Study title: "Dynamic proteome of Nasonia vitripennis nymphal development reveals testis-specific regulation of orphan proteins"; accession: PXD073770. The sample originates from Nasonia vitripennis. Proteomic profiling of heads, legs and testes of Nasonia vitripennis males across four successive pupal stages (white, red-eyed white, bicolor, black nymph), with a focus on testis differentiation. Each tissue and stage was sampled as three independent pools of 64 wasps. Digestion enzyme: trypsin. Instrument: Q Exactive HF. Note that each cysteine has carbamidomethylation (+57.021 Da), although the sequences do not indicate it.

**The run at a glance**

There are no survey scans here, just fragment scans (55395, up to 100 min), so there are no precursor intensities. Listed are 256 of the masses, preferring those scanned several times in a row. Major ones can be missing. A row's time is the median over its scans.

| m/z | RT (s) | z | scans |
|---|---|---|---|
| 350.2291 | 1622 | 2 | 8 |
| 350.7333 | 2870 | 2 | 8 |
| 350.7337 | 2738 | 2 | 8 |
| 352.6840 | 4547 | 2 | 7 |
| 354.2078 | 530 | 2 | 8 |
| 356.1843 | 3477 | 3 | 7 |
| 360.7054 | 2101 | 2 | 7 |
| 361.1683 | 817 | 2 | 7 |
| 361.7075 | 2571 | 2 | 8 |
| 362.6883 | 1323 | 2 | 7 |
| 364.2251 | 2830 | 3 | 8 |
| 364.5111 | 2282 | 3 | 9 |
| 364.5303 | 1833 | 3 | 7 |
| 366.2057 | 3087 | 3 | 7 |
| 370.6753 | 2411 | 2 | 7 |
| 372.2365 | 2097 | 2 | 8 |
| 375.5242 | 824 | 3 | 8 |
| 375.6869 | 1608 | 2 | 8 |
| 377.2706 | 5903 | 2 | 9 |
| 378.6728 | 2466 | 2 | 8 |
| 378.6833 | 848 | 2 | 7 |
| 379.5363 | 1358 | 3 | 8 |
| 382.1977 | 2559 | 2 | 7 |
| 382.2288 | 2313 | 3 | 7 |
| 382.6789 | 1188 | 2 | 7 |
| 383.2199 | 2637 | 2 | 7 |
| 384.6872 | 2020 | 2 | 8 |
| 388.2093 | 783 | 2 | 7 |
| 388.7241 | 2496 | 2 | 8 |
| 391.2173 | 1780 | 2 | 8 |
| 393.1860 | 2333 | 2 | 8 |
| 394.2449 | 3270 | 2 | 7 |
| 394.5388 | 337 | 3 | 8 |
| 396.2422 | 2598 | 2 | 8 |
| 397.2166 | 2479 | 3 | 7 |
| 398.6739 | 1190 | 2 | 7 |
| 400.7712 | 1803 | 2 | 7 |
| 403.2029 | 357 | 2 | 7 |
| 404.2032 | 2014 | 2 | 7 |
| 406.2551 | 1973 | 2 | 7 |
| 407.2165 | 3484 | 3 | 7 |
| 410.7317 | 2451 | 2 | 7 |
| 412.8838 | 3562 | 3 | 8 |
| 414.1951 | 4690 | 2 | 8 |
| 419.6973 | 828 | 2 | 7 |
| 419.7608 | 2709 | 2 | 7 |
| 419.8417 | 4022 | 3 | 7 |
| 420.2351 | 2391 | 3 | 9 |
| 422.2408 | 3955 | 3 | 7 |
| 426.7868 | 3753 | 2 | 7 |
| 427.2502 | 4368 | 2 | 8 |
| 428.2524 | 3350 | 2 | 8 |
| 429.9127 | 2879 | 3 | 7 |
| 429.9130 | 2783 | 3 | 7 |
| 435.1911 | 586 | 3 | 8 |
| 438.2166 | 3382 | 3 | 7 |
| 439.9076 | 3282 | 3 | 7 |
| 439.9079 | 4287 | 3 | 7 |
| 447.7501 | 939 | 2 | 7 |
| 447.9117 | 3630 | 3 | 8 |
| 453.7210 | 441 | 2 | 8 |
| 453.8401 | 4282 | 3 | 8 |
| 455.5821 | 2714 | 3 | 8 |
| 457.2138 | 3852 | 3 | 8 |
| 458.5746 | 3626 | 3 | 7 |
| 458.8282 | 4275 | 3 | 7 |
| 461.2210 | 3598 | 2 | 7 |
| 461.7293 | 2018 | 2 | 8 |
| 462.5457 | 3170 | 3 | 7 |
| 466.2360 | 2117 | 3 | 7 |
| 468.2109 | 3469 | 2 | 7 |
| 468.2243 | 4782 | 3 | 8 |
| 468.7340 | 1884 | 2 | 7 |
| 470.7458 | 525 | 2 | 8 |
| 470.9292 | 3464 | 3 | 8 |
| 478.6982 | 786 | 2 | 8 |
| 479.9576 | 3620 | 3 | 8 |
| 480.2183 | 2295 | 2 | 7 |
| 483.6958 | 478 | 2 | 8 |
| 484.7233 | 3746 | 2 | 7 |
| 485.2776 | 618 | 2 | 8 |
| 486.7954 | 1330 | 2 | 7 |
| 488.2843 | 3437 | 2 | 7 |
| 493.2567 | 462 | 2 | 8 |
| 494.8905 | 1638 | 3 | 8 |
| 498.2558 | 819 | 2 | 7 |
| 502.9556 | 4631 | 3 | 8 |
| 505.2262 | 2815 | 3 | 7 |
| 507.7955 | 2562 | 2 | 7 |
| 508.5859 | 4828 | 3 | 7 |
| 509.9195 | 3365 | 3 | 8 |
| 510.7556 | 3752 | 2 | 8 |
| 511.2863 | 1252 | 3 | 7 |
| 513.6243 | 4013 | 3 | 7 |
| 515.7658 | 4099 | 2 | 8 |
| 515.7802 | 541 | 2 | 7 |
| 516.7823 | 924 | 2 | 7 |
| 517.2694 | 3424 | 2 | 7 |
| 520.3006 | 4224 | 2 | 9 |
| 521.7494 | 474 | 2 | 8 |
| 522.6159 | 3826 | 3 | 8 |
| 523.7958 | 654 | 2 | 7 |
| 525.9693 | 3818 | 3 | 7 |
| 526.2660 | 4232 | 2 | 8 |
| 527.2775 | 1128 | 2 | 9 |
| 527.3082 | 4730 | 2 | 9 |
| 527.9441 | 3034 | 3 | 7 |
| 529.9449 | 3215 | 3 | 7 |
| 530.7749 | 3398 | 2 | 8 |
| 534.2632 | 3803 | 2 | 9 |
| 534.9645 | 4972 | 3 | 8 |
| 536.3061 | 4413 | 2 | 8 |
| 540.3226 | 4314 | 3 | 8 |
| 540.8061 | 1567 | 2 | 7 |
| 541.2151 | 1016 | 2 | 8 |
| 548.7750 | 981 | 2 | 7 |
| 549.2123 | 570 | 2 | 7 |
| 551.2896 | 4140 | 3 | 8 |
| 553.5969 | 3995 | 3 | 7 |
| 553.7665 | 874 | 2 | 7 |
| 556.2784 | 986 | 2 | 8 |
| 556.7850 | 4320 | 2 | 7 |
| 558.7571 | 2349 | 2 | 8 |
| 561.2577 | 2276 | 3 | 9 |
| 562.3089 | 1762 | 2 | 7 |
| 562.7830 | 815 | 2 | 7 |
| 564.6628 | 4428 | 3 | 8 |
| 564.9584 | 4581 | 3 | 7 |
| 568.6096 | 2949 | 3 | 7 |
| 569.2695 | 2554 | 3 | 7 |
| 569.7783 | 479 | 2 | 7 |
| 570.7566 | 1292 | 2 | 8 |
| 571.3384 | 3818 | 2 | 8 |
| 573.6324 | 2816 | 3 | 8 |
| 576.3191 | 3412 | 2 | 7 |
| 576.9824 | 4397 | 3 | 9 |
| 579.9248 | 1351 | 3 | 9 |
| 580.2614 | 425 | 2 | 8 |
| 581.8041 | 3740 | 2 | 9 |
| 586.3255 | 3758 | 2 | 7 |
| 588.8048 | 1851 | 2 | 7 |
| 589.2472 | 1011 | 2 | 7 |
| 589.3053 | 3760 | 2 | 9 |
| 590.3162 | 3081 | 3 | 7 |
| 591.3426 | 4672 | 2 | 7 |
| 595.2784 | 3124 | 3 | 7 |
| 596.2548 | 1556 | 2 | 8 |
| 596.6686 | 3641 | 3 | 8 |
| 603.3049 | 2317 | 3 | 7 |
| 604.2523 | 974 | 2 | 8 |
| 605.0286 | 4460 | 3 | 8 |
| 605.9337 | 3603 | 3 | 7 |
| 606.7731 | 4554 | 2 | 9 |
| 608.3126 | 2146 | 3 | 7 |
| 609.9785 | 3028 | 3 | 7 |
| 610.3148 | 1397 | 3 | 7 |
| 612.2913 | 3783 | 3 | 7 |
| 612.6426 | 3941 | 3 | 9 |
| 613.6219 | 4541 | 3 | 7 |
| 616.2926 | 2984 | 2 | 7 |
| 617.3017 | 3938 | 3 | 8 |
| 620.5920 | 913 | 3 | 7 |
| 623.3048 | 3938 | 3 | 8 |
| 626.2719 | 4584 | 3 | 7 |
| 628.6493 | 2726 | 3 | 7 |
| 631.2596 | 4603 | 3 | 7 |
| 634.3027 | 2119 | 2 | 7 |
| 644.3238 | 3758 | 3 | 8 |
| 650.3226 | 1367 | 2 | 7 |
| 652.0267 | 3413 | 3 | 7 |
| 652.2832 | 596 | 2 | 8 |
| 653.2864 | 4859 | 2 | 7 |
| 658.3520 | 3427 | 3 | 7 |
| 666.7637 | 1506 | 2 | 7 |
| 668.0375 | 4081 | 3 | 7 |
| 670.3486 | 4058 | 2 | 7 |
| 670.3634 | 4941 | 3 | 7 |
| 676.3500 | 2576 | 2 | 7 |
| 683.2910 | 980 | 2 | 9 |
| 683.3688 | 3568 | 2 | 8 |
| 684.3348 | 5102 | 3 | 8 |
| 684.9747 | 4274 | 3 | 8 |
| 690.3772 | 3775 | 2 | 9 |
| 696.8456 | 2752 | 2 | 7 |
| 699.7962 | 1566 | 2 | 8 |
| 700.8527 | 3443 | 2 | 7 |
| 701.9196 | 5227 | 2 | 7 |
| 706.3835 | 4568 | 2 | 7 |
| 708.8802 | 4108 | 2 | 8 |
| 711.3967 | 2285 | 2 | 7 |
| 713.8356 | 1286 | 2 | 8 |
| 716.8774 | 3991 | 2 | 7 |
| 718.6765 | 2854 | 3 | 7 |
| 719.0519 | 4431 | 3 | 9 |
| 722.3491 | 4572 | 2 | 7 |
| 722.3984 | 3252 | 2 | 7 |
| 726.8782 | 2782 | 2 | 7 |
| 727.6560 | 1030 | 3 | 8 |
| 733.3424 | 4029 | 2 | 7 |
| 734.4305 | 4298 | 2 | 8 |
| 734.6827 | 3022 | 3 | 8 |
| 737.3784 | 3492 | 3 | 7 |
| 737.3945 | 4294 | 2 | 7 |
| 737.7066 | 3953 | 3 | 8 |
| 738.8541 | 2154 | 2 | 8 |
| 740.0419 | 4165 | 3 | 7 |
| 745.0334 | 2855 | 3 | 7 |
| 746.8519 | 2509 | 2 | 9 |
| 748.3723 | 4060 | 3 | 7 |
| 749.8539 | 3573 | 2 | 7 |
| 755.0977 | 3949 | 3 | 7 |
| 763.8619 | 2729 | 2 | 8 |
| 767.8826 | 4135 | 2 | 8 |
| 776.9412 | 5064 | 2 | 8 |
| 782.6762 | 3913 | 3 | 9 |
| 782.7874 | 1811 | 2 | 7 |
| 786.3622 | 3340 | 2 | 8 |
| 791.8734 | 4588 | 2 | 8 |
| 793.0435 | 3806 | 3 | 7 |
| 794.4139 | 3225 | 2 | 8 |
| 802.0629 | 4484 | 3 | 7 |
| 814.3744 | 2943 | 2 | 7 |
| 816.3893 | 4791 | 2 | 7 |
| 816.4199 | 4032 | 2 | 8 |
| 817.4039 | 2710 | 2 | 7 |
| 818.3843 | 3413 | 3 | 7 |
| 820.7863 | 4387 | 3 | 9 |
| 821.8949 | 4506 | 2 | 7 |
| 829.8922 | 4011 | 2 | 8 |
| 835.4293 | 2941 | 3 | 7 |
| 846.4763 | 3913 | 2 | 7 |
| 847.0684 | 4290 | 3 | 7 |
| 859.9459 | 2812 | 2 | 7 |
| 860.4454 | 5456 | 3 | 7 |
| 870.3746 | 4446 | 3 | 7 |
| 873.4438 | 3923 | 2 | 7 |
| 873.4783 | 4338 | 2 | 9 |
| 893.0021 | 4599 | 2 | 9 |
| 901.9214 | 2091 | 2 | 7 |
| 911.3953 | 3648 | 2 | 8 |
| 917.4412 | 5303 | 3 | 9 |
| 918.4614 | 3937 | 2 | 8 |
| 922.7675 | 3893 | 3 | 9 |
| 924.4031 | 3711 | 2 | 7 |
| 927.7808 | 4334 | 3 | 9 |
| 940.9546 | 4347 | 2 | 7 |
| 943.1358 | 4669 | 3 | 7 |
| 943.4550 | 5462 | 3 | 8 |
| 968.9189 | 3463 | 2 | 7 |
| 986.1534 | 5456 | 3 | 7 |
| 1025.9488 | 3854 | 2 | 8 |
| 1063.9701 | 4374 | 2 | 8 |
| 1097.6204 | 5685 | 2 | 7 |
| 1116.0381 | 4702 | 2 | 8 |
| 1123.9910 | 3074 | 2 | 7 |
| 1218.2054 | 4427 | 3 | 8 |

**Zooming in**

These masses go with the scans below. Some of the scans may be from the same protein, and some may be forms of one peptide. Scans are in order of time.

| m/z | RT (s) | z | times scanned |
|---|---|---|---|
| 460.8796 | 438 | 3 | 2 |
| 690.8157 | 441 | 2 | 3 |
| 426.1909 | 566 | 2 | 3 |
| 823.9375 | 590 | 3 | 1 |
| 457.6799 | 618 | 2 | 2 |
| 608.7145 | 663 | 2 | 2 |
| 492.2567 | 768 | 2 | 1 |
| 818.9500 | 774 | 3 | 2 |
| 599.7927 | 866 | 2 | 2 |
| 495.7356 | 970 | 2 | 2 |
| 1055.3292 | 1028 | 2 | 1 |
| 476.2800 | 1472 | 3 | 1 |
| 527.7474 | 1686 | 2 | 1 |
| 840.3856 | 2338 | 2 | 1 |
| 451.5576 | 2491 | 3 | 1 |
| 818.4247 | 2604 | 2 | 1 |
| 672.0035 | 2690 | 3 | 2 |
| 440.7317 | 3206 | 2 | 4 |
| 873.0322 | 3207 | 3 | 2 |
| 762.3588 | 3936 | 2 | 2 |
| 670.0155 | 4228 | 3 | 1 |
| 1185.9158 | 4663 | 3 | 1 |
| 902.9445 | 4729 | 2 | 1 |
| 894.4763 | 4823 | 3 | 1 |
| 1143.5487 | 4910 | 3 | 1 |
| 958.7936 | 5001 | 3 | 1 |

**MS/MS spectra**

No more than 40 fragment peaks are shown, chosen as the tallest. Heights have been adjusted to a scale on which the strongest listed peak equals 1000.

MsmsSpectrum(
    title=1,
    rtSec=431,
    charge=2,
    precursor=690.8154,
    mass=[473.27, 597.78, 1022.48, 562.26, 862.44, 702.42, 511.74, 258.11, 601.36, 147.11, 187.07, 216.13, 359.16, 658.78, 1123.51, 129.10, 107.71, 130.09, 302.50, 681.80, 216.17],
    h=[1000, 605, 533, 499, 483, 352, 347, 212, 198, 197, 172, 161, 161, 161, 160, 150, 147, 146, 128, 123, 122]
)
Rank 1: ADATCCTKPTGAK (confidence 0.99)
Peaks accounted for: 129.10 [y1-H2O]; 130.09 [y1-NH3]; 147.11 [y1]; 187.07 [b2]; 258.11 [b3]; 359.16 [b4]; 473.27 [y5]; 511.74 [y9^2]; 562.26 [y10^2]; 597.78 [y11^2]; 601.36 [y6]; 681.80 [parent-H2O^2]; 702.42 [y7]; 862.44 [y8]; 1022.48 [y9]; 1123.51 [y10]

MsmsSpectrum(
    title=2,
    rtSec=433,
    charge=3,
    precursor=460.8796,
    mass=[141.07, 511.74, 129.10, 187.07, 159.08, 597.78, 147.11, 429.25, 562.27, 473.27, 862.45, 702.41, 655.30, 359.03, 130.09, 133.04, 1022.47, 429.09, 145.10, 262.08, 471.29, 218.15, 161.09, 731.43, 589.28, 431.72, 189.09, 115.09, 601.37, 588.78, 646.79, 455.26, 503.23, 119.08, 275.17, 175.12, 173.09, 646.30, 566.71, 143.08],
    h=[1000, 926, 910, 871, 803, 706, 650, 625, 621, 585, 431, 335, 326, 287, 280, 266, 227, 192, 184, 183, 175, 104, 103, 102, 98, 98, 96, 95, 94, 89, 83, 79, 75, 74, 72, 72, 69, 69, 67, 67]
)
Same neutral mass as scan 1, in a different charge state and at about the same time. Shared peaks include that scan's y5, y6, y7, y8, y9, y9^2, y10^2 and y11^2.
Rank 1: ADATCCTKPTGAK (confidence 0.99)
Peaks accounted for: 129.10 [y1-H2O]; 130.09 [y1-NH3]; 133.04 [Imm-C(cam)]; 145.10 [int(AT-CO)]; 147.11 [y1]; 159.08 [a2]; 173.09 [int(AT)]; 187.07 [b2]; 218.15 [y2]; 262.08 [int(TC)]; 275.17 [y3]; 431.72 [y8^2]; 455.26 [y5-H2O]; 473.27 [y5]; 503.23 [y9-NH3^2]; 511.74 [y9^2]; 562.27 [y10^2]; 588.78 [y11-H2O^2]; 589.28 [y11-H2O^2 isotope]; 597.78 [y11^2]; 601.37 [y6]; 655.30 [y12^2]; 702.41 [y7]; 862.45 [y8]; 1022.47 [y9]

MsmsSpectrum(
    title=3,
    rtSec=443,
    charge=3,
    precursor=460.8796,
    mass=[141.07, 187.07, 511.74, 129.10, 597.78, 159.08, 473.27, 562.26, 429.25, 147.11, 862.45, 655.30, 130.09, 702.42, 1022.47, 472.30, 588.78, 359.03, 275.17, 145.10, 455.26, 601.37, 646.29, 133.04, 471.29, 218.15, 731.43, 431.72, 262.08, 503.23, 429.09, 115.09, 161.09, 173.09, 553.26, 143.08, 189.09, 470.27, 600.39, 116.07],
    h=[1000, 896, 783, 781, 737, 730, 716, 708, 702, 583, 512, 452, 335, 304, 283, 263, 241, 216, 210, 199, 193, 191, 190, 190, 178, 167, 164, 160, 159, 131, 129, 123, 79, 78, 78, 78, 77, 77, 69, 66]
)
The same precursor as scan 2 and at about the same time. Recurring here: that scan's y7, y8, y8^2, y9, y9^2, y10^2, y11^2 and y12^2.
Rank 1: ADATCCTKPTGAK (confidence 0.99)
Peaks accounted for: 129.10 [y1-H2O]; 130.09 [y1-NH3]; 133.04 [Imm-C(cam)]; 145.10 [int(AT-CO)]; 147.11 [y1]; 159.08 [a2]; 173.09 [int(AT)]; 187.07 [b2]; 218.15 [y2]; 262.08 [int(TC)]; 275.17 [y3]; 431.72 [y8^2]; 455.26 [y5-H2O]; 473.27 [y5]; 503.23 [y9-NH3^2]; 511.74 [y9^2]; 553.26 [y10-H2O^2]; 562.26 [y10^2]; 588.78 [y11-H2O^2]; 597.78 [y11^2]; 601.37 [y6]; 646.29 [y12-H2O^2]; 655.30 [y12^2]; 702.42 [y7]; 862.45 [y8]; 1022.47 [y9]

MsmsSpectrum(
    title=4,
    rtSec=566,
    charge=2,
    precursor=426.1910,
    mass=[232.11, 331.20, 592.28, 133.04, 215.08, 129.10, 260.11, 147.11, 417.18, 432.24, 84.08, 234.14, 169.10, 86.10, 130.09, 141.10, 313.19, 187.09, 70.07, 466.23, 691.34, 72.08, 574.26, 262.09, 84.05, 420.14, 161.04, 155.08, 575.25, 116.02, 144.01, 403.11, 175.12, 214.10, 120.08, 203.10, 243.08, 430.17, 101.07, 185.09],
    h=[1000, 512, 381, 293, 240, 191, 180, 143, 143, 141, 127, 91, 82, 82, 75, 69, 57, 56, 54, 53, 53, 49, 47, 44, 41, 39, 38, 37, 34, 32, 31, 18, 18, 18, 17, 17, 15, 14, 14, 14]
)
Rank 1: CVCTPSK (confidence 0.99)
Peaks accounted for: 70.07 [Imm-P]; 72.08 [Imm-V]; 84.08 [Imm-K-NH3]; 129.10 [y1-H2O]; 130.09 [y1-NH3]; 133.04 [a1]; 147.11 [y1]; 185.09 [int(PS)]; 232.11 [a2]; 234.14 [y2]; 260.11 [b2]; 262.09 [int(CT)]; 313.19 [y3-H2O]; 331.20 [y3]; 417.18 [parent-H2O^2]; 420.14 [b3]; 432.24 [y4]; 574.26 [y5-H2O]; 575.25 [y5-NH3]; 592.28 [y5]; 691.34 [y6]

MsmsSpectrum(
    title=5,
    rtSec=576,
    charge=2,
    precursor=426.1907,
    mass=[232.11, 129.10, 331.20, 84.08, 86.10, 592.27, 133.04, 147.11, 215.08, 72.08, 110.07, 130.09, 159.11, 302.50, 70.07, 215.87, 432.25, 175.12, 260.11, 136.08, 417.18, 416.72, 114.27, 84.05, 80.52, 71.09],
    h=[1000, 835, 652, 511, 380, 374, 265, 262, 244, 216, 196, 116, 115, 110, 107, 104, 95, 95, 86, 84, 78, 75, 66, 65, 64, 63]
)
The same precursor as scan 4 and at about the same time. The peaks in common include that scan's b2, y1, y3, y4 and y5.
Rank 1: CVCTPSK (confidence 0.98)
Peaks accounted for: 70.07 [Imm-P]; 72.08 [Imm-V]; 84.08 [Imm-K-NH3]; 129.10 [y1-H2O]; 130.09 [y1-NH3]; 133.04 [a1]; 147.11 [y1]; 232.11 [a2]; 260.11 [b2]; 331.20 [y3]; 417.18 [parent-H2O^2]; 432.25 [y4]; 592.27 [y5]

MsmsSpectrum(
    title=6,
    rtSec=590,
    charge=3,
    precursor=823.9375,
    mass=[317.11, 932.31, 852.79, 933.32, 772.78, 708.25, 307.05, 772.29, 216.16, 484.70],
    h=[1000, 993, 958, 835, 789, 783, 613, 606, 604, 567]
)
Rank 1: SGGDCECCGACGDDSKDCNCGK as its M+1 isotope (confidence 0.60)
Peaks accounted for: 317.11 [b4]; 484.70 [y8^2]; 708.25 [y12^2]; 772.29 [y14^2]; 932.31 [y16^2]

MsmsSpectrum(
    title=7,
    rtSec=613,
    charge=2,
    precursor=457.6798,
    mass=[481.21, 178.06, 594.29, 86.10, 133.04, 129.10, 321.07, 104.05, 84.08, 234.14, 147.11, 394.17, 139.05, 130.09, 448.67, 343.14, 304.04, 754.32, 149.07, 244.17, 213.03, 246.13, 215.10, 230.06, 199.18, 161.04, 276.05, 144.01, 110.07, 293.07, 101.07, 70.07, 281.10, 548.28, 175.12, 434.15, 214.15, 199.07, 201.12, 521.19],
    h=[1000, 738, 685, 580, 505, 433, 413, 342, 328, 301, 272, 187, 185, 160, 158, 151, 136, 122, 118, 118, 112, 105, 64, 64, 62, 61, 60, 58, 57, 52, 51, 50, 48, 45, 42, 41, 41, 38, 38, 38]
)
Rank 1: CCISCSK (confidence 0.99)
Peaks accounted for: 84.08 [Imm-K-NH3]; 86.10 [Imm-L/I]; 129.10 [y1-H2O]; 130.09 [y1-NH3]; 133.04 [a1]; 147.11 [y1]; 201.12 [int(IS)]; 234.14 [y2]; 293.07 [a2]; 321.07 [b2]; 394.17 [y3]; 434.15 [b3]; 448.67 [parent-H2O^2]; 481.21 [y4]; 521.19 [b4]; 594.29 [y5]; 754.32 [y6]

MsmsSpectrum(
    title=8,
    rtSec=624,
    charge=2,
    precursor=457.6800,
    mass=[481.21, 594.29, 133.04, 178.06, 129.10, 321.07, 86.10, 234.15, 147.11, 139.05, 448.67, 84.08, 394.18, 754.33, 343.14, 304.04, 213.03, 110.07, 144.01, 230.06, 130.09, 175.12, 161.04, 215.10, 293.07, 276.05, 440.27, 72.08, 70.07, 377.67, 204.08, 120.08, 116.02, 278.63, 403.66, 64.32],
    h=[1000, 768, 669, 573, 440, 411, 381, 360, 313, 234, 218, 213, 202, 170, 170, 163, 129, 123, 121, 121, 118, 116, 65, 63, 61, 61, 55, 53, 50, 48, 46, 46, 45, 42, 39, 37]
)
Same precursor as scan 7 and at about the same time. Recurring here: that scan's b2, y1, y2, y3, y4, y5 and y6.
Rank 1: CCISCSK (confidence 0.99)
Peaks accounted for: 84.08 [Imm-K-NH3]; 86.10 [Imm-L/I]; 129.10 [y1-H2O]; 130.09 [y1-NH3]; 133.04 [a1]; 147.11 [y1]; 234.15 [y2]; 293.07 [a2]; 321.07 [b2]; 377.67 [y6^2]; 394.18 [y3]; 448.67 [parent-H2O^2]; 481.21 [y4]; 594.29 [y5]; 754.33 [y6]

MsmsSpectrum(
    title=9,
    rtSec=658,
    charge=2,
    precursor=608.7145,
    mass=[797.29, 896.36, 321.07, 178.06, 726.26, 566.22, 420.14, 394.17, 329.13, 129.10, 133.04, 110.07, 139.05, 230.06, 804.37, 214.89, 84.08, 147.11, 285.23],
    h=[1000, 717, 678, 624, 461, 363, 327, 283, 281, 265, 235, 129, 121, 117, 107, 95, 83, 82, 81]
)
Rank 1: CCVACGDCSK (confidence 0.99)
Peaks accounted for: 84.08 [Imm-K-NH3]; 129.10 [y1-H2O]; 133.04 [a1]; 147.11 [y1]; 321.07 [b2]; 394.17 [y3]; 420.14 [b3]; 566.22 [y5]; 726.26 [y6]; 797.29 [y7]; 896.36 [y8]

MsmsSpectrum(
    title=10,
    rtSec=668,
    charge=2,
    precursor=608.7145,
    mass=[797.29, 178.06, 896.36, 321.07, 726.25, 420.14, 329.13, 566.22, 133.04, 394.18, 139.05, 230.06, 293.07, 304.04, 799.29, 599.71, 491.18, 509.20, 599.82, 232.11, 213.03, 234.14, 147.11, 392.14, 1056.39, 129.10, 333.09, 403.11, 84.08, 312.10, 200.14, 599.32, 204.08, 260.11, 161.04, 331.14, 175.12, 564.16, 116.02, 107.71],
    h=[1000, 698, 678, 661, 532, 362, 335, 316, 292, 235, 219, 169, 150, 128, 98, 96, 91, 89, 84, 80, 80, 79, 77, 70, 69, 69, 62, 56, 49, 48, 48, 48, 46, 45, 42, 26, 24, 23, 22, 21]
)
Same precursor as scan 9 and at about the same time. The peaks in common include scan 9's b2, b3, y1, y3, y5, y6, y7 and y8.
Rank 1: CCVACGDCSK (confidence 0.99)
Peaks accounted for: 84.08 [Imm-K-NH3]; 129.10 [y1-H2O]; 133.04 [a1]; 147.11 [y1]; 232.11 [int(CV-CO)]; 234.14 [y2]; 260.11 [int(CV)]; 293.07 [a2]; 321.07 [b2]; 331.14 [int(CVA)]; 333.09 [int(CGD)]; 392.14 [a3]; 394.18 [y3]; 420.14 [b3]; 491.18 [b4]; 509.20 [y4]; 566.22 [y5]; 599.71 [parent-H2O^2]; 726.25 [y6]; 797.29 [y7]; 896.36 [y8]; 1056.39 [y9]

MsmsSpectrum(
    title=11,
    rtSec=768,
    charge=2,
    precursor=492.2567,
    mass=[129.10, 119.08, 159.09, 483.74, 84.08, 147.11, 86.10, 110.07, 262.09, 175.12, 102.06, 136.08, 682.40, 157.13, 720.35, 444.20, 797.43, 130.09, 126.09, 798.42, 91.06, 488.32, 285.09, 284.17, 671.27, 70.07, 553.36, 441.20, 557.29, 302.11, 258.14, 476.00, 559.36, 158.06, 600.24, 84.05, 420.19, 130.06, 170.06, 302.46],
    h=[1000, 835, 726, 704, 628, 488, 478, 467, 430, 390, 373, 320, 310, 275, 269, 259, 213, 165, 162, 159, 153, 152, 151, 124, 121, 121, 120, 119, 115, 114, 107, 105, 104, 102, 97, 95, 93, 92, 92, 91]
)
Rank 1: WDEIHRK (confidence 0.98)
Peaks accounted for: 84.05 [Imm-E-H2O]; 84.08 [Imm-K-NH3]; 86.10 [Imm-L/I]; 102.06 [Imm-E]; 110.07 [Imm-H]; 129.10 [y1-H2O]; 130.09 [y1-NH3]; 147.11 [y1]; 159.09 [Imm-W]; 302.11 [b2]; 483.74 [parent-NH3^2]; 553.36 [y4]; 682.40 [y5]; 797.43 [y6]

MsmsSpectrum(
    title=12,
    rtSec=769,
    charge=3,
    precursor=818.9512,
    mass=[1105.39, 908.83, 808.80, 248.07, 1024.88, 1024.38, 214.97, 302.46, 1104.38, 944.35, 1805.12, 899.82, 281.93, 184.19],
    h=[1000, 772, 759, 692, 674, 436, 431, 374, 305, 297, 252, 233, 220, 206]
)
Rank 1: SCCCAAETGKDCQCCGACGDK (confidence 0.90)
Peaks accounted for: 248.07 [b2]; 808.80 [y14^2]; 899.82 [y16-H2O^2]; 908.83 [y16^2]; 944.35 [y17^2]; 1024.38 [y18^2]; 1024.88 [y18^2 isotope]; 1104.38 [y19^2]

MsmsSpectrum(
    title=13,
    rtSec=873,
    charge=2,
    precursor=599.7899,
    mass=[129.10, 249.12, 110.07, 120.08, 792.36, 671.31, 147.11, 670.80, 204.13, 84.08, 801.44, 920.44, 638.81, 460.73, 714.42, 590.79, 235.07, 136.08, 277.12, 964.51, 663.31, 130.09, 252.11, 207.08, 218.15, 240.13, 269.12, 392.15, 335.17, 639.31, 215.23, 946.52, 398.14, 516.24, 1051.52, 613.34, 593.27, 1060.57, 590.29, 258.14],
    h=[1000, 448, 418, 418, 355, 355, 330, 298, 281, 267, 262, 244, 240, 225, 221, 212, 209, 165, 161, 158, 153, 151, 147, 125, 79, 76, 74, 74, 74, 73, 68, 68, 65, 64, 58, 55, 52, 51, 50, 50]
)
Rank 1: M[Oxidation]SYSPENVKK (confidence 0.90)
Peaks accounted for: 84.08 [Imm-K-NH3]; 129.10 [y1-H2O]; 130.09 [y1-NH3]; 136.08 [Imm-Y]; 147.11 [y1]; 207.08 [a2]; 235.07 [b2]; 398.14 [b3]; 590.79 [parent-H2O^2]; 714.42 [y6]; 801.44 [y7]; 964.51 [y8]
Apparently also in the isolation window: FEKEAQEMGK, charge 2, m/z 598.78; its peaks: 204.13 [y2]; 277.12 [b2]; 335.17 [y3]; 663.31 [y6]; 792.36 [y7]; 920.44 [y8]

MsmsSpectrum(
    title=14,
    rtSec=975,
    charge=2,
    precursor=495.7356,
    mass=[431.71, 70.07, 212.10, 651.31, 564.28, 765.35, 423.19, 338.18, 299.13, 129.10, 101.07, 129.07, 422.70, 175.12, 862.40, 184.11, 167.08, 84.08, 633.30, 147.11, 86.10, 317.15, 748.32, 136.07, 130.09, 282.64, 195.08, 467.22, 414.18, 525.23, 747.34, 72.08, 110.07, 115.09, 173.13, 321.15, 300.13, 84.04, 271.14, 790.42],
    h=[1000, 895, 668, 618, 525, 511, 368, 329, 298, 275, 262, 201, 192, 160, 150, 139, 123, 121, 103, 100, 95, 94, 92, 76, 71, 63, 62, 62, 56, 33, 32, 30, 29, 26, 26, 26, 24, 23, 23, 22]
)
Rank 1: GAPNSPEYR (confidence 0.99)
Peaks accounted for: 70.07 [Imm-P]; 84.04 [Imm-E-H2O]; 101.07 [a2]; 129.07 [b2]; 136.07 [Imm-Y]; 175.12 [y1]; 184.11 [int(PN-CO)]; 212.10 [int(PN)]; 282.64 [y4^2]; 299.13 [int(PNS)]; 317.15 [y5-H2O^2]; 321.15 [y2-NH3]; 338.18 [y2]; 422.70 [y7-H2O^2]; 423.19 [y7-NH3^2]; 431.71 [y7^2]; 467.22 [y3]; 525.23 [int(PNSPE)]; 564.28 [y4]; 633.30 [y5-H2O]; 651.31 [y5]; 747.34 [y6-H2O]; 748.32 [y6-NH3]; 765.35 [y6]; 862.40 [y7]

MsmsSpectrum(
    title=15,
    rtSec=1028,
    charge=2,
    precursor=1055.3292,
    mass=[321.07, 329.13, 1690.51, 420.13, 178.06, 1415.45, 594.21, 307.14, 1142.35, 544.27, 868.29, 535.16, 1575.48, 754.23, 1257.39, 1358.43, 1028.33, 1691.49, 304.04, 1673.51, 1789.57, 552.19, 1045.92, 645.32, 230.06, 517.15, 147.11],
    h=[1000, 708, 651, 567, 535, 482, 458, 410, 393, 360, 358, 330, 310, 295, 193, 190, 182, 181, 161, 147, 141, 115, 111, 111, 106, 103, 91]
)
Rank 1: CCVDCGTDNCNCGDDCK (confidence 0.99)
Peaks accounted for: 147.11 [y1]; 307.14 [y2]; 321.07 [b2]; 420.13 [b3]; 517.15 [b4-H2O]; 535.16 [b4]; 594.21 [y5]; 868.29 [y7]; 1028.33 [y8]; 1142.35 [y9]; 1257.39 [y10]; 1358.43 [y11]; 1415.45 [y12]; 1575.48 [y13]; 1690.51 [y14]; 1789.57 [y15]

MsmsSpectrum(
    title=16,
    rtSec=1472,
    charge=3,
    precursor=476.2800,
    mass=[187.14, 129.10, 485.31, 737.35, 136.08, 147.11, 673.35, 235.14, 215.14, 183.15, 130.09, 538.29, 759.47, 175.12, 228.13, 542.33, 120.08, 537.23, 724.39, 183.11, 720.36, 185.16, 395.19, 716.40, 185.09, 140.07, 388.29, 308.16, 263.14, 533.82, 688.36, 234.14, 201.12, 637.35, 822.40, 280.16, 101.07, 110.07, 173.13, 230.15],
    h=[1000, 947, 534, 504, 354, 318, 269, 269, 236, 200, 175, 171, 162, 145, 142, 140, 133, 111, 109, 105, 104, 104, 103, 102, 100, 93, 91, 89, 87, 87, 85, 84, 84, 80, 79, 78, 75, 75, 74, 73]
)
Rank 1: ETLNPIKQDIKK (confidence 0.90)
Peaks accounted for: 101.07 [Imm-Q]; 129.10 [y1-H2O]; 130.09 [y1-NH3]; 147.11 [y1]; 388.29 [y3]; 485.31 [y8^2]; 533.82 [y9-NH3^2]; 542.33 [y9^2]; 759.47 [y6]

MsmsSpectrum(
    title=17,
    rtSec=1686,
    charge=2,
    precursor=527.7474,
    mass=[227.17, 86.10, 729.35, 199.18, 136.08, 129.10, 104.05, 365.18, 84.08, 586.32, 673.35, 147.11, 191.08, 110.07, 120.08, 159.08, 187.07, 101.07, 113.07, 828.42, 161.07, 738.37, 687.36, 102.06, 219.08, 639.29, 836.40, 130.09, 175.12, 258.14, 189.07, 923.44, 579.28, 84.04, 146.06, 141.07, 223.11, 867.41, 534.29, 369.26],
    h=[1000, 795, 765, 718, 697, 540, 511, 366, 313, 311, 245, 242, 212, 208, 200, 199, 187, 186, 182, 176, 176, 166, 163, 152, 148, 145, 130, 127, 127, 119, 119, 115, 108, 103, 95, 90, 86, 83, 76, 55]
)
Rank 1: MSYSPENVK (confidence 0.99)
Peaks accounted for: 84.04 [Imm-E-H2O]; 84.08 [Imm-K-NH3]; 102.06 [Imm-E]; 104.05 [Imm-M]; 129.10 [y1-H2O]; 130.09 [y1-NH3]; 136.08 [Imm-Y]; 147.11 [y1]; 191.08 [a2]; 219.08 [b2]; 586.32 [y5]; 673.35 [y6]; 836.40 [y7]; 923.44 [y8]

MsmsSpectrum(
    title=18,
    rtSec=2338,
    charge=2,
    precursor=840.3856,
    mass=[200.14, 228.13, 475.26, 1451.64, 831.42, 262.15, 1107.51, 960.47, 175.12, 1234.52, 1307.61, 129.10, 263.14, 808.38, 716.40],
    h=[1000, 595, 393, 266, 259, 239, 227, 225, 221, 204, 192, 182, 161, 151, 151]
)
Rank 1: NLGSAEM[Oxidation]EDQINVSR as its M+1 isotope (confidence 0.98)
Peaks accounted for: 175.12 [y1]; 200.14 [a2]; 228.13 [b2]; 475.26 [y4]; 716.40 [y6]; 831.42 [y7]; 960.47 [y8]; 1107.51 [y9]; 1451.64 [y13]

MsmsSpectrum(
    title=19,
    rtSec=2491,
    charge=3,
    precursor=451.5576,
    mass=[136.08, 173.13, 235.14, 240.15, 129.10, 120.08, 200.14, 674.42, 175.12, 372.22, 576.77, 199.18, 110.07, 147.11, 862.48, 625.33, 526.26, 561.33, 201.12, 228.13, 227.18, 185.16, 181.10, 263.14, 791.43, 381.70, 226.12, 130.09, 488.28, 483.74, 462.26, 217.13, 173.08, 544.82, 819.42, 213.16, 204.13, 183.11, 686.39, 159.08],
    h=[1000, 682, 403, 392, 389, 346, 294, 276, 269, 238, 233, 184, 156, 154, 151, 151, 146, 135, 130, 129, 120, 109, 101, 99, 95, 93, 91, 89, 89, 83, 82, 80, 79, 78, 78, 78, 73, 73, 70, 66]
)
Rank 1: SLGEFGHVTSYR (confidence 0.99)
Peaks accounted for: 110.07 [Imm-H]; 120.08 [Imm-F]; 136.08 [Imm-Y]; 173.13 [a2]; 175.12 [y1]; 183.11 [b2-H2O]; 201.12 [b2]; 381.70 [y6^2]; 483.74 [y8^2]; 526.26 [y4]; 576.77 [y10^2]; 625.33 [y5]; 819.42 [y7]

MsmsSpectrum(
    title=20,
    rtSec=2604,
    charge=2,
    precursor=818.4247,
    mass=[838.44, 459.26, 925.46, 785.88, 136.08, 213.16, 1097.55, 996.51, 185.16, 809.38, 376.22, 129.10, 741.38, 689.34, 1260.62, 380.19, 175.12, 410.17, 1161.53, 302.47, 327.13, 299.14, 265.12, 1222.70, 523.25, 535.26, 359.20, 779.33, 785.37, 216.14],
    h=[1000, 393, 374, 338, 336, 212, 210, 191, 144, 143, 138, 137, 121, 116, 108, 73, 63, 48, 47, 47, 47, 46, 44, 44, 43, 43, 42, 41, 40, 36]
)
Rank 1: VLYYTASPPGQPSQK (confidence 0.99)
Peaks accounted for: 129.10 [y1-H2O]; 136.08 [Imm-Y]; 185.16 [a2]; 213.16 [b2]; 265.12 [int(YT)]; 299.14 [int(YY-CO)]; 327.13 [int(YY)]; 376.22 [b3]; 380.19 [int(PPGQ)]; 459.26 [y4]; 741.38 [y7]; 838.44 [y8]; 925.46 [y9]; 996.51 [y10]; 1097.55 [y11]; 1260.62 [y12]

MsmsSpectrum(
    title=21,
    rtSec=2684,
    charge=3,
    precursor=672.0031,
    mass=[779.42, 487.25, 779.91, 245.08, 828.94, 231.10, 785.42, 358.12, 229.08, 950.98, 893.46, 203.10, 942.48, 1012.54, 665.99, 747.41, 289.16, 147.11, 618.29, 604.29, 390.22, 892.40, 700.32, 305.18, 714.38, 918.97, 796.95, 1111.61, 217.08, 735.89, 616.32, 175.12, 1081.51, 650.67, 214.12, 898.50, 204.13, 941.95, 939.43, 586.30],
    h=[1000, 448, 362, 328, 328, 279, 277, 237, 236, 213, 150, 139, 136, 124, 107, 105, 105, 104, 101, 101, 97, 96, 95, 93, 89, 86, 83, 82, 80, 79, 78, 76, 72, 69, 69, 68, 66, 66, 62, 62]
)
Rank 1: [Acetyl]-ADEVSRPM[Oxidation]KYPYTLSAK (confidence 0.99)
Peaks accounted for: 147.11 [y1]; 217.08 [int(DE-CO)]; 229.08 [b2]; 245.08 [int(DE)]; 305.18 [y3]; 358.12 [b3]; 390.22 [y7^2]; 618.29 [b10^2]; 650.67 [parent-CH4SO^3]; 700.32 [b6]; 735.89 [y12^2]; 796.95 [y14-CH4SO^2]; 828.94 [y14^2]; 893.46 [y15^2]; 918.97 [y16-CH4SO^2]; 950.98 [y16^2]

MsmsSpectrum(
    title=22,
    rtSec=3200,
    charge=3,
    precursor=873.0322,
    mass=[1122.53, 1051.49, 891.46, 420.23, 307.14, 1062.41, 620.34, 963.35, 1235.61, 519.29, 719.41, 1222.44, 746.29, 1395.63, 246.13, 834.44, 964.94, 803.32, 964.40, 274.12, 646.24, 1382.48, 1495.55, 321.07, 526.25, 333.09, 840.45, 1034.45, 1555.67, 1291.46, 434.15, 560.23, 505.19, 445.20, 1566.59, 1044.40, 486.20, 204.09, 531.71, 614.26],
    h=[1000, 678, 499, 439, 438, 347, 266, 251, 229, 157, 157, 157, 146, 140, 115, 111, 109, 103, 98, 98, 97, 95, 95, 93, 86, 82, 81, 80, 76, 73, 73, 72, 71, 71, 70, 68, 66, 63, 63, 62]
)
Rank 1: SGDGKDGEGCVCCIACGDVTVICK (confidence 0.99)
Peaks accounted for: 246.13 [int(CI-CO)]; 274.12 [int(CI)]; 307.14 [y2]; 321.07 [int(CC)]; 333.09 [int(CGD)]; 420.23 [y3]; 434.15 [int(CCI)]; 445.20 [b5]; 505.19 [int(CCIA)]; 519.29 [y4]; 526.25 [y9^2]; 531.71 [b11^2]; 560.23 [b6]; 620.34 [y5]; 719.41 [y6]; 746.29 [b8]; 803.32 [b9]; 834.44 [y7]; 891.46 [y8]; 963.35 [b10]; 1034.45 [y9-NH3]; 1044.40 [b11-H2O]; 1051.49 [y9]; 1062.41 [b11]; 1122.53 [y10]; 1222.44 [b12]; 1235.61 [y11]; 1382.48 [b13]; 1395.63 [y12]; 1495.55 [b14]; 1555.67 [y13]; 1566.59 [b15]

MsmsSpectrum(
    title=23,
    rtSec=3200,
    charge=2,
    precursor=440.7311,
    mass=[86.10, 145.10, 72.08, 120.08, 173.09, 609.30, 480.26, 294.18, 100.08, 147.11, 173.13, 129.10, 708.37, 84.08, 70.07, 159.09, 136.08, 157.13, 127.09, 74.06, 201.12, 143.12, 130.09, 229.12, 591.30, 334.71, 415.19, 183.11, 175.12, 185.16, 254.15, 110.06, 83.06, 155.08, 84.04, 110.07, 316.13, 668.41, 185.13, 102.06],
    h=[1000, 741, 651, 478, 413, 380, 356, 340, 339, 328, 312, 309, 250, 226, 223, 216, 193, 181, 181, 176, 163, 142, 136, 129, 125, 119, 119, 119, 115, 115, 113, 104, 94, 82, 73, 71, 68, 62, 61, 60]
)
Rank 1: ATVEWFK (confidence 0.99)
Peaks accounted for: 72.08 [Imm-V]; 74.06 [Imm-T]; 84.04 [Imm-E-H2O]; 84.08 [Imm-K-NH3]; 102.06 [Imm-E]; 120.08 [Imm-F]; 129.10 [y1-H2O]; 130.09 [y1-NH3]; 145.10 [a2]; 147.11 [y1]; 155.08 [b2-H2O]; 159.09 [Imm-W]; 173.09 [b2]; 173.13 [int(TV-CO)]; 183.11 [int(TV-H2O)]; 201.12 [int(TV)]; 229.12 [int(VE)]; 254.15 [b3-H2O]; 294.18 [y2]; 316.13 [int(EW)]; 415.19 [int(VEW)]; 480.26 [y3]; 591.30 [y4-H2O]; 609.30 [y4]; 708.37 [y5]

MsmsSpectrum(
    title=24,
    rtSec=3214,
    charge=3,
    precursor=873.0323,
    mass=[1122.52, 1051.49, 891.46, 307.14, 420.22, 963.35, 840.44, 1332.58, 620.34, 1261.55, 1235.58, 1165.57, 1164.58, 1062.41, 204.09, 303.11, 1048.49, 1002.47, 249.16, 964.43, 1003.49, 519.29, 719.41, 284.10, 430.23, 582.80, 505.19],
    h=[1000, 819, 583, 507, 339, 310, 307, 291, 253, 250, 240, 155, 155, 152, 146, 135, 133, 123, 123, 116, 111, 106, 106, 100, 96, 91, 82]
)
The same precursor as scan 22 and at about the same time. Recurring here: scan 22's y2, y3, y4, y5, y6, y8, y9 and y10.
Rank 1: SGDGKDGEGCVCCIACGDVTVICK (confidence 0.90)
Peaks accounted for: 307.14 [y2]; 420.22 [y3]; 505.19 [int(CCIA)]; 519.29 [y4]; 620.34 [y5]; 719.41 [y6]; 891.46 [y8]; 963.35 [b10]; 1051.49 [y9]; 1062.41 [b11]; 1122.52 [y10]

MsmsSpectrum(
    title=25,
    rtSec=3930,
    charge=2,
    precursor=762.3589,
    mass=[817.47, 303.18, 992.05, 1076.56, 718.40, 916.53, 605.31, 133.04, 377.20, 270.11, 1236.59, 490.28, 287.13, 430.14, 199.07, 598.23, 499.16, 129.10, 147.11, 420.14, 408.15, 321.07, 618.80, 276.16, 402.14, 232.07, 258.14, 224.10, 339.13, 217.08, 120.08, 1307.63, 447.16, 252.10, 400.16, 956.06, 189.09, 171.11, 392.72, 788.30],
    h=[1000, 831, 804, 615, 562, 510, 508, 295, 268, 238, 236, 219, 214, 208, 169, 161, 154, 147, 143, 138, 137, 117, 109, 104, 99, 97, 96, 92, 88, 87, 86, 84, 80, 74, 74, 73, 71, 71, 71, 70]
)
Rank 1: ESACCVVIDLTEK (confidence 0.99)
Peaks accounted for: 129.10 [y1-H2O]; 133.04 [Imm-C(cam)]; 147.11 [y1]; 189.09 [a2]; 199.07 [b2-H2O]; 217.08 [b2]; 232.07 [int(AC)]; 258.14 [y2-H2O]; 270.11 [b3-H2O]; 276.16 [y2]; 321.07 [int(CC)]; 377.20 [y3]; 420.14 [int(CCV)]; 430.14 [b4-H2O]; 490.28 [y4]; 605.31 [y5]; 618.80 [y10^2]; 718.40 [y6]; 788.30 [b7-H2O]; 817.47 [y7]; 916.53 [y8]; 1076.56 [y9]; 1236.59 [y10]; 1307.63 [y11]

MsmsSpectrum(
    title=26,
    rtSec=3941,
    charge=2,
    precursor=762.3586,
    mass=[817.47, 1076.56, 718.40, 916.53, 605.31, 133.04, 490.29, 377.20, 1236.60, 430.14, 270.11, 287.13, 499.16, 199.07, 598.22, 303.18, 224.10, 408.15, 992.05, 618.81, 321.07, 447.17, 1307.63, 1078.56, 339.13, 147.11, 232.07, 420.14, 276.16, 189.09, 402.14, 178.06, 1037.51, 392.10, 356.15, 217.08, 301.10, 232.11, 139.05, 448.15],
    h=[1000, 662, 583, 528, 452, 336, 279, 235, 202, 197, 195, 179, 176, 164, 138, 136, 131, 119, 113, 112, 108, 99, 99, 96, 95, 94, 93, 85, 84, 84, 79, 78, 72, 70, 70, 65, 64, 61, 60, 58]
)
The same precursor as scan 25 and at about the same time. Recurring here: that scan's y5, y6, y7, y8, y9, y10, y10^2 and y11.
Rank 1: ESACCVVIDLTEK (confidence 0.99)
Peaks accounted for: 133.04 [Imm-C(cam)]; 147.11 [y1]; 189.09 [a2]; 199.07 [b2-H2O]; 217.08 [b2]; 232.07 [int(AC)]; 270.11 [b3-H2O]; 276.16 [y2]; 321.07 [int(CC)]; 377.20 [y3]; 392.10 [int(ACC)]; 420.14 [int(CCV)]; 430.14 [b4-H2O]; 448.15 [b4]; 490.29 [y4]; 605.31 [y5]; 618.81 [y10^2]; 718.40 [y6]; 817.47 [y7]; 916.53 [y8]; 1076.56 [y9]; 1236.60 [y10]; 1307.63 [y11]

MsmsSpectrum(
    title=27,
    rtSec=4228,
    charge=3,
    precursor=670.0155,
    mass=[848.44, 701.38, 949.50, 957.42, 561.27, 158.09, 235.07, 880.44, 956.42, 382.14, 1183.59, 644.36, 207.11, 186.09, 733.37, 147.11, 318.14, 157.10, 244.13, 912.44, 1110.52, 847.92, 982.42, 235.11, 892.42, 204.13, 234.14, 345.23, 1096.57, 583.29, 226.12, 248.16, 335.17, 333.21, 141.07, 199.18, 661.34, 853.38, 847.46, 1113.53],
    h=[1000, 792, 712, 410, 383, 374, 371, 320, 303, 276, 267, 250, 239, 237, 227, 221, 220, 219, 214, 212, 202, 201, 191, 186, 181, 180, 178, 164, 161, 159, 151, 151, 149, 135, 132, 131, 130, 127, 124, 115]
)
Rank 1: QSEIIAKDELFDDVSGLK as its M+1 isotope (confidence 0.60)
Peaks accounted for: 147.11 [y1]; 733.37 [y7]; 880.44 [y8]

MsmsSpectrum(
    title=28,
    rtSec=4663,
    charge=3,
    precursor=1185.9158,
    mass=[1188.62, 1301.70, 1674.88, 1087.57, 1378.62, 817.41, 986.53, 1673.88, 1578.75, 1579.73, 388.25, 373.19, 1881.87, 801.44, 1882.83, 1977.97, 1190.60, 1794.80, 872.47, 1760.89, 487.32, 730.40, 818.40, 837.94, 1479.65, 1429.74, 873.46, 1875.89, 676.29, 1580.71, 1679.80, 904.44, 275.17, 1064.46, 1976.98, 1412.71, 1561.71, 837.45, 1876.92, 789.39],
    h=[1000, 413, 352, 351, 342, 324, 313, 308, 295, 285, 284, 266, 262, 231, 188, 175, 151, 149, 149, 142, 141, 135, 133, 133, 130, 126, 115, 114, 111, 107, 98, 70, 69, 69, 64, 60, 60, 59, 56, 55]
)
Rank 1: KETSSGNISCTNVTVTDSPFQITTNAANEVLQK as its M+1 isotope (confidence 0.98)
Peaks accounted for: 275.17 [y2]; 373.19 [int(PFQ)]; 388.25 [y3]; 487.32 [y4]; 730.40 [y6]; 801.44 [y7]; 817.41 [b8]; 837.45 [y15^2]; 872.47 [y8]; 904.44 [b9]; 986.53 [y9]; 1064.46 [b10]; 1087.57 [y10]; 1188.62 [y11]; 1301.70 [y12]; 1378.62 [b13]; 1412.71 [y13-NH3]; 1429.74 [y13]; 1479.65 [b14]; 1561.71 [b15-NH3]; 1578.75 [b15]; 1673.88 [y15]; 1674.88 [y15 isotope]; 1679.80 [b16]; 1760.89 [y16]; 1794.80 [b17]; 1881.87 [b18]; 1976.98 [y18]; 1977.97 [y18 isotope]

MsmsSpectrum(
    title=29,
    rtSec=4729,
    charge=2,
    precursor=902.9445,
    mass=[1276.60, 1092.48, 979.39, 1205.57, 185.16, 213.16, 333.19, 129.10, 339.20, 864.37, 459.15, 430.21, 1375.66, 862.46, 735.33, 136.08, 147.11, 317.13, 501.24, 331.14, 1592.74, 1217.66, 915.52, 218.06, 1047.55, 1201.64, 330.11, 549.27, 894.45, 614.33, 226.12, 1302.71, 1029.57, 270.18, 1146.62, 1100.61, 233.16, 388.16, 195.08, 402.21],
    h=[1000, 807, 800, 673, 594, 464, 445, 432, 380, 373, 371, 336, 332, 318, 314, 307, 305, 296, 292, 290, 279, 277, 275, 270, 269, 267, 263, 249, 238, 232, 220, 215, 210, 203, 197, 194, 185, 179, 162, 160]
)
Rank 1: VLGCVALIDEGETDWK (confidence 0.99)
Peaks accounted for: 129.10 [y1-H2O]; 147.11 [y1]; 185.16 [a2]; 213.16 [b2]; 218.06 [int(GC)]; 270.18 [b3]; 317.13 [int(GCV)]; 331.14 [int(LGC)]; 333.19 [y2]; 388.16 [int(GCVA)]; 402.21 [a4]; 430.21 [b4]; 549.27 [y4]; 735.33 [y6]; 864.37 [y7]; 979.39 [y8]; 1092.48 [y9]; 1205.57 [y10]; 1276.60 [y11]; 1375.66 [y12]; 1592.74 [y14]

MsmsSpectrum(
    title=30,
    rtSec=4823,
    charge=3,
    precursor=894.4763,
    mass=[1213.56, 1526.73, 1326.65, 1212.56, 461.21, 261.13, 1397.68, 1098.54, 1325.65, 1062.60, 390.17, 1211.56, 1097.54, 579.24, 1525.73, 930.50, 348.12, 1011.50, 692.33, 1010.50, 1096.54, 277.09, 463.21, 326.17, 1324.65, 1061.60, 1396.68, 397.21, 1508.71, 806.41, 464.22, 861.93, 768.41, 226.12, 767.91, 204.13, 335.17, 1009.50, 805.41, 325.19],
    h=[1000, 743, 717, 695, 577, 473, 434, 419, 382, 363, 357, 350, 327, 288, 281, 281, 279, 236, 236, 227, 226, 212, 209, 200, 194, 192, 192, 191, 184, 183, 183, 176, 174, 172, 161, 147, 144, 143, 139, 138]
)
Rank 1: SPEPQVALPIDPIVDKWHYVHLQ (confidence 0.60)
Peaks accounted for: 397.21 [y3]; 692.33 [b7-NH3]; 767.91 [y12^2]; 768.41 [y12^2 isotope]; 805.41 [b8-NH3]; 930.50 [y15^2]
Apparently also in the isolation window: IM[Oxidation]EAIDSGFIIDEMGK, charge 2, m/z 892.93; its peaks: 204.13 [y2]; 261.13 [b2]; 335.17 [y3]; 390.17 [b3]; 461.21 [b4]; 464.22 [y4]; 579.24 [y5]; 1009.50 [y9]; 1096.54 [y10]; 1211.56 [y11]; 1324.65 [y12]

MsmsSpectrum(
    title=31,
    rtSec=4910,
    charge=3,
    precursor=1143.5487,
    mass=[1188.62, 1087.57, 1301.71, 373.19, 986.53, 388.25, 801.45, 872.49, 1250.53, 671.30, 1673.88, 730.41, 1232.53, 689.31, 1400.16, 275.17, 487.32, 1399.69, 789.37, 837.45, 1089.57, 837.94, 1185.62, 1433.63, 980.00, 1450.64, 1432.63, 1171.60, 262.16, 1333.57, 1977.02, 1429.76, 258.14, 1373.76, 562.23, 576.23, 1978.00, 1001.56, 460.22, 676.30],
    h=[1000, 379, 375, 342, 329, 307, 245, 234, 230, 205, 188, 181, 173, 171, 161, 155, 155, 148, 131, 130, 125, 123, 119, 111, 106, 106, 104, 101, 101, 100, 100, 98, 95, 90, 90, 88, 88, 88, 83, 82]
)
Rank 1: ETSSGNISCTNVTVTDSPFQITTNAANEVLQK as its M+2 isotope (confidence 0.99)
Peaks accounted for: 258.14 [y2-NH3]; 275.17 [y2]; 373.19 [int(PFQ)]; 388.25 [y3]; 460.22 [int(SPFQ)]; 487.32 [y4]; 576.23 [b6]; 671.30 [b7-H2O]; 689.31 [b7]; 730.41 [y6]; 801.45 [y7]; 837.45 [y15^2]; 872.49 [y8]; 980.00 [y18-H2O^2]; 986.53 [y9]; 1087.57 [y10]; 1171.60 [y11-NH3]; 1188.62 [y11]; 1232.53 [b12-H2O]; 1250.53 [b12]; 1301.71 [y12]; 1333.57 [b13-H2O]; 1429.76 [y13]; 1432.63 [b14-H2O]; 1433.63 [b14-NH3]; 1450.64 [b14]; 1673.88 [y15]; 1977.02 [y18]

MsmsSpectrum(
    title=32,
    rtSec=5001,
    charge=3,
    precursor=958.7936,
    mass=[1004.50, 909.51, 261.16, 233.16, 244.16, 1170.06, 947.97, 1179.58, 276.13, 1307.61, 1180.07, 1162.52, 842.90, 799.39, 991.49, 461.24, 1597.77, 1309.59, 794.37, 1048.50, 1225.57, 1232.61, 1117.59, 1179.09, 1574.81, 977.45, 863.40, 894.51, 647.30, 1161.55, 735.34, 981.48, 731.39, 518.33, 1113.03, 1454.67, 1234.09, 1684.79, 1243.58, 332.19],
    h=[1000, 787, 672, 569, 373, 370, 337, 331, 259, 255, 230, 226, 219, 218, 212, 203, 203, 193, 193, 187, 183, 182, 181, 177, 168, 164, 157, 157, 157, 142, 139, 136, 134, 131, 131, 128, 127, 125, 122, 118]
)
Rank 1: LFFQNENSPISPMHDIPLFADEANK (confidence 0.99)
Peaks accounted for: 233.16 [a2]; 261.16 [b2]; 276.13 [int(FQ)]; 332.19 [y3]; 461.24 [y4]; 647.30 [y6]; 794.37 [y7]; 799.39 [y14^2]; 842.90 [y15^2]; 947.97 [y17^2]; 991.49 [y18^2]; 1004.50 [y9]; 1048.50 [y19^2]; 1113.03 [y20^2]; 1117.59 [y10]; 1161.55 [y21-NH3^2]; 1170.06 [y21^2]; 1225.57 [y22-NH3^2]; 1232.61 [y11]; 1234.09 [y22^2]; 1307.61 [b23^2]; 1597.77 [y14]; 1684.79 [y15]

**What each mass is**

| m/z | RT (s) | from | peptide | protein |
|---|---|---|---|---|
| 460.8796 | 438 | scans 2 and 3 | ADATCCTKPTGAK | Disintegrin domain-containing protein (A0A7M7G6Z2) |
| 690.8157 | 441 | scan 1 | ADATCCTKPTGAK | Disintegrin domain-containing protein (A0A7M7G6Z2) |
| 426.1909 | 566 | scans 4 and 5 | CVCTPSK | Disintegrin domain-containing protein (A0A7M7G6Z2) |
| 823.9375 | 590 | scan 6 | SGGDCECCGACGDDSKDCNCGK as its M+1 isotope (uncertain) | Disintegrin domain-containing protein (A0A7M7G6Z2), if the peptide is right |
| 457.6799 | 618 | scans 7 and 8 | CCISCSK | Disintegrin domain-containing protein (A0A7M7G6Z2) |
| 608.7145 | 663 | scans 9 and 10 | CCVACGDCSK | Disintegrin domain-containing protein (A0A7M7G6Z2) |
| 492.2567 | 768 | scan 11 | WDEIHRK | Uncharacterized protein (A0A7M7R0S9) |
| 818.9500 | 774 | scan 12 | SCCCAAETGKDCQCCGACGDK | Disintegrin domain-containing protein (A0A7M7G6Z2) |
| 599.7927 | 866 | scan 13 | M[Oxidation]SYSPENVKK | Uncharacterized protein (A0A7M7R0S9) |
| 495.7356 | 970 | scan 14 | GAPNSPEYR | Inorganic pyrophosphatase (A0A7M7G924) |
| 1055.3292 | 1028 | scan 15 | CCVDCGTDNCNCGDDCK | Disintegrin domain-containing protein (A0A7M7G6Z2) |
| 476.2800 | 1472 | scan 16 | ETLNPIKQDIKK | Inorganic pyrophosphatase (A0A7M7G924) |
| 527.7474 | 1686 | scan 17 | MSYSPENVK | Uncharacterized protein (A0A7M7R0S9) |
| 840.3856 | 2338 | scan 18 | NLGSAEM[Oxidation]EDQINVSR as its M+1 isotope | Venom dipeptidyl peptidase 4 (A0A7M7IVT0) |
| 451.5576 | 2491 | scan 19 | SLGEFGHVTSYR | Venom dipeptidyl peptidase 4 (A0A7M7IVT0) |
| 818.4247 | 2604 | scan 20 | VLYYTASPPGQPSQK | Venom dipeptidyl peptidase 4 (A0A7M7IVT0) |
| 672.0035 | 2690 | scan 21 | [Acetyl]-ADEVSRPM[Oxidation]KYPYTLSAK | Uncharacterized protein (A0A7M7R0S9) |
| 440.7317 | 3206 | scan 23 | ATVEWFK | Inorganic pyrophosphatase (A0A7M7G924) |
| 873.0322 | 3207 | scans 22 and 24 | SGDGKDGEGCVCCIACGDVTVICK | Disintegrin domain-containing protein (A0A7M7G6Z2) |
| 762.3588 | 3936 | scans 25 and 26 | ESACCVVIDLTEK | Disintegrin domain-containing protein (A0A7M7G6Z2) |
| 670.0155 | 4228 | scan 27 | QSEIIAKDELFDDVSGLK as its M+1 isotope (uncertain) | Venom dipeptidyl peptidase 4 (A0A7M7IVT0), if the peptide is right |
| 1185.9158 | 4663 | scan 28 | KETSSGNISCTNVTVTDSPFQITTNAANEVLQK as its M+1 isotope | Inorganic pyrophosphatase (A0A7M7G924) |
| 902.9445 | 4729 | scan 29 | VLGCVALIDEGETDWK | Inorganic pyrophosphatase (A0A7M7G924) |
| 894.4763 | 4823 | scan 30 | SPEPQVALPIDPIVDKWHYVHLQ (uncertain) | Inorganic pyrophosphatase (A0A7M7G924), if the peptide is right |
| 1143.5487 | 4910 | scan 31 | ETSSGNISCTNVTVTDSPFQITTNAANEVLQK as its M+2 isotope | Inorganic pyrophosphatase (A0A7M7G924) |
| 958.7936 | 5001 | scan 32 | LFFQNENSPISPMHDIPLFADEANK | Inorganic pyrophosphatase (A0A7M7G924) |

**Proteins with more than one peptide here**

- Scans 1, 2, 3, 4, 5, 7, 8, 9, 10, 12, 15, 22, 24, 25 and 26: 8 peptides of Disintegrin domain-containing protein (100121860, A0A7M7G6Z2). These scans cover residues 15-31, 41-53, 89-109, 128-151, 158-164, 362-368, 373-385 and 391-400 of its 430 residues. Scan 6 may belong here too.
- Scans 11, 13, 17 and 21: 4 peptides of Uncharacterized protein (100118244, A0A7M7R0S9). These scans cover residues 2-18 and 54-70 of its 78 residues.
- Scans 14, 16, 23, 28, 29, 31 and 32: 7 peptides of Inorganic pyrophosphatase (100120530, A0A7M7G924). These scans cover residues 63-96, 118-129, 194-209, 239-245 and 287-319 of its 342 residues. Scan 30 may belong here too.
- Scans 18, 19 and 20: 3 peptides of Venom dipeptidyl peptidase 4 (100114441, A0A7M7IVT0). These scans cover residues 384-395, 426-440 and 615-629 of its 785 residues. Scan 27 may belong here too.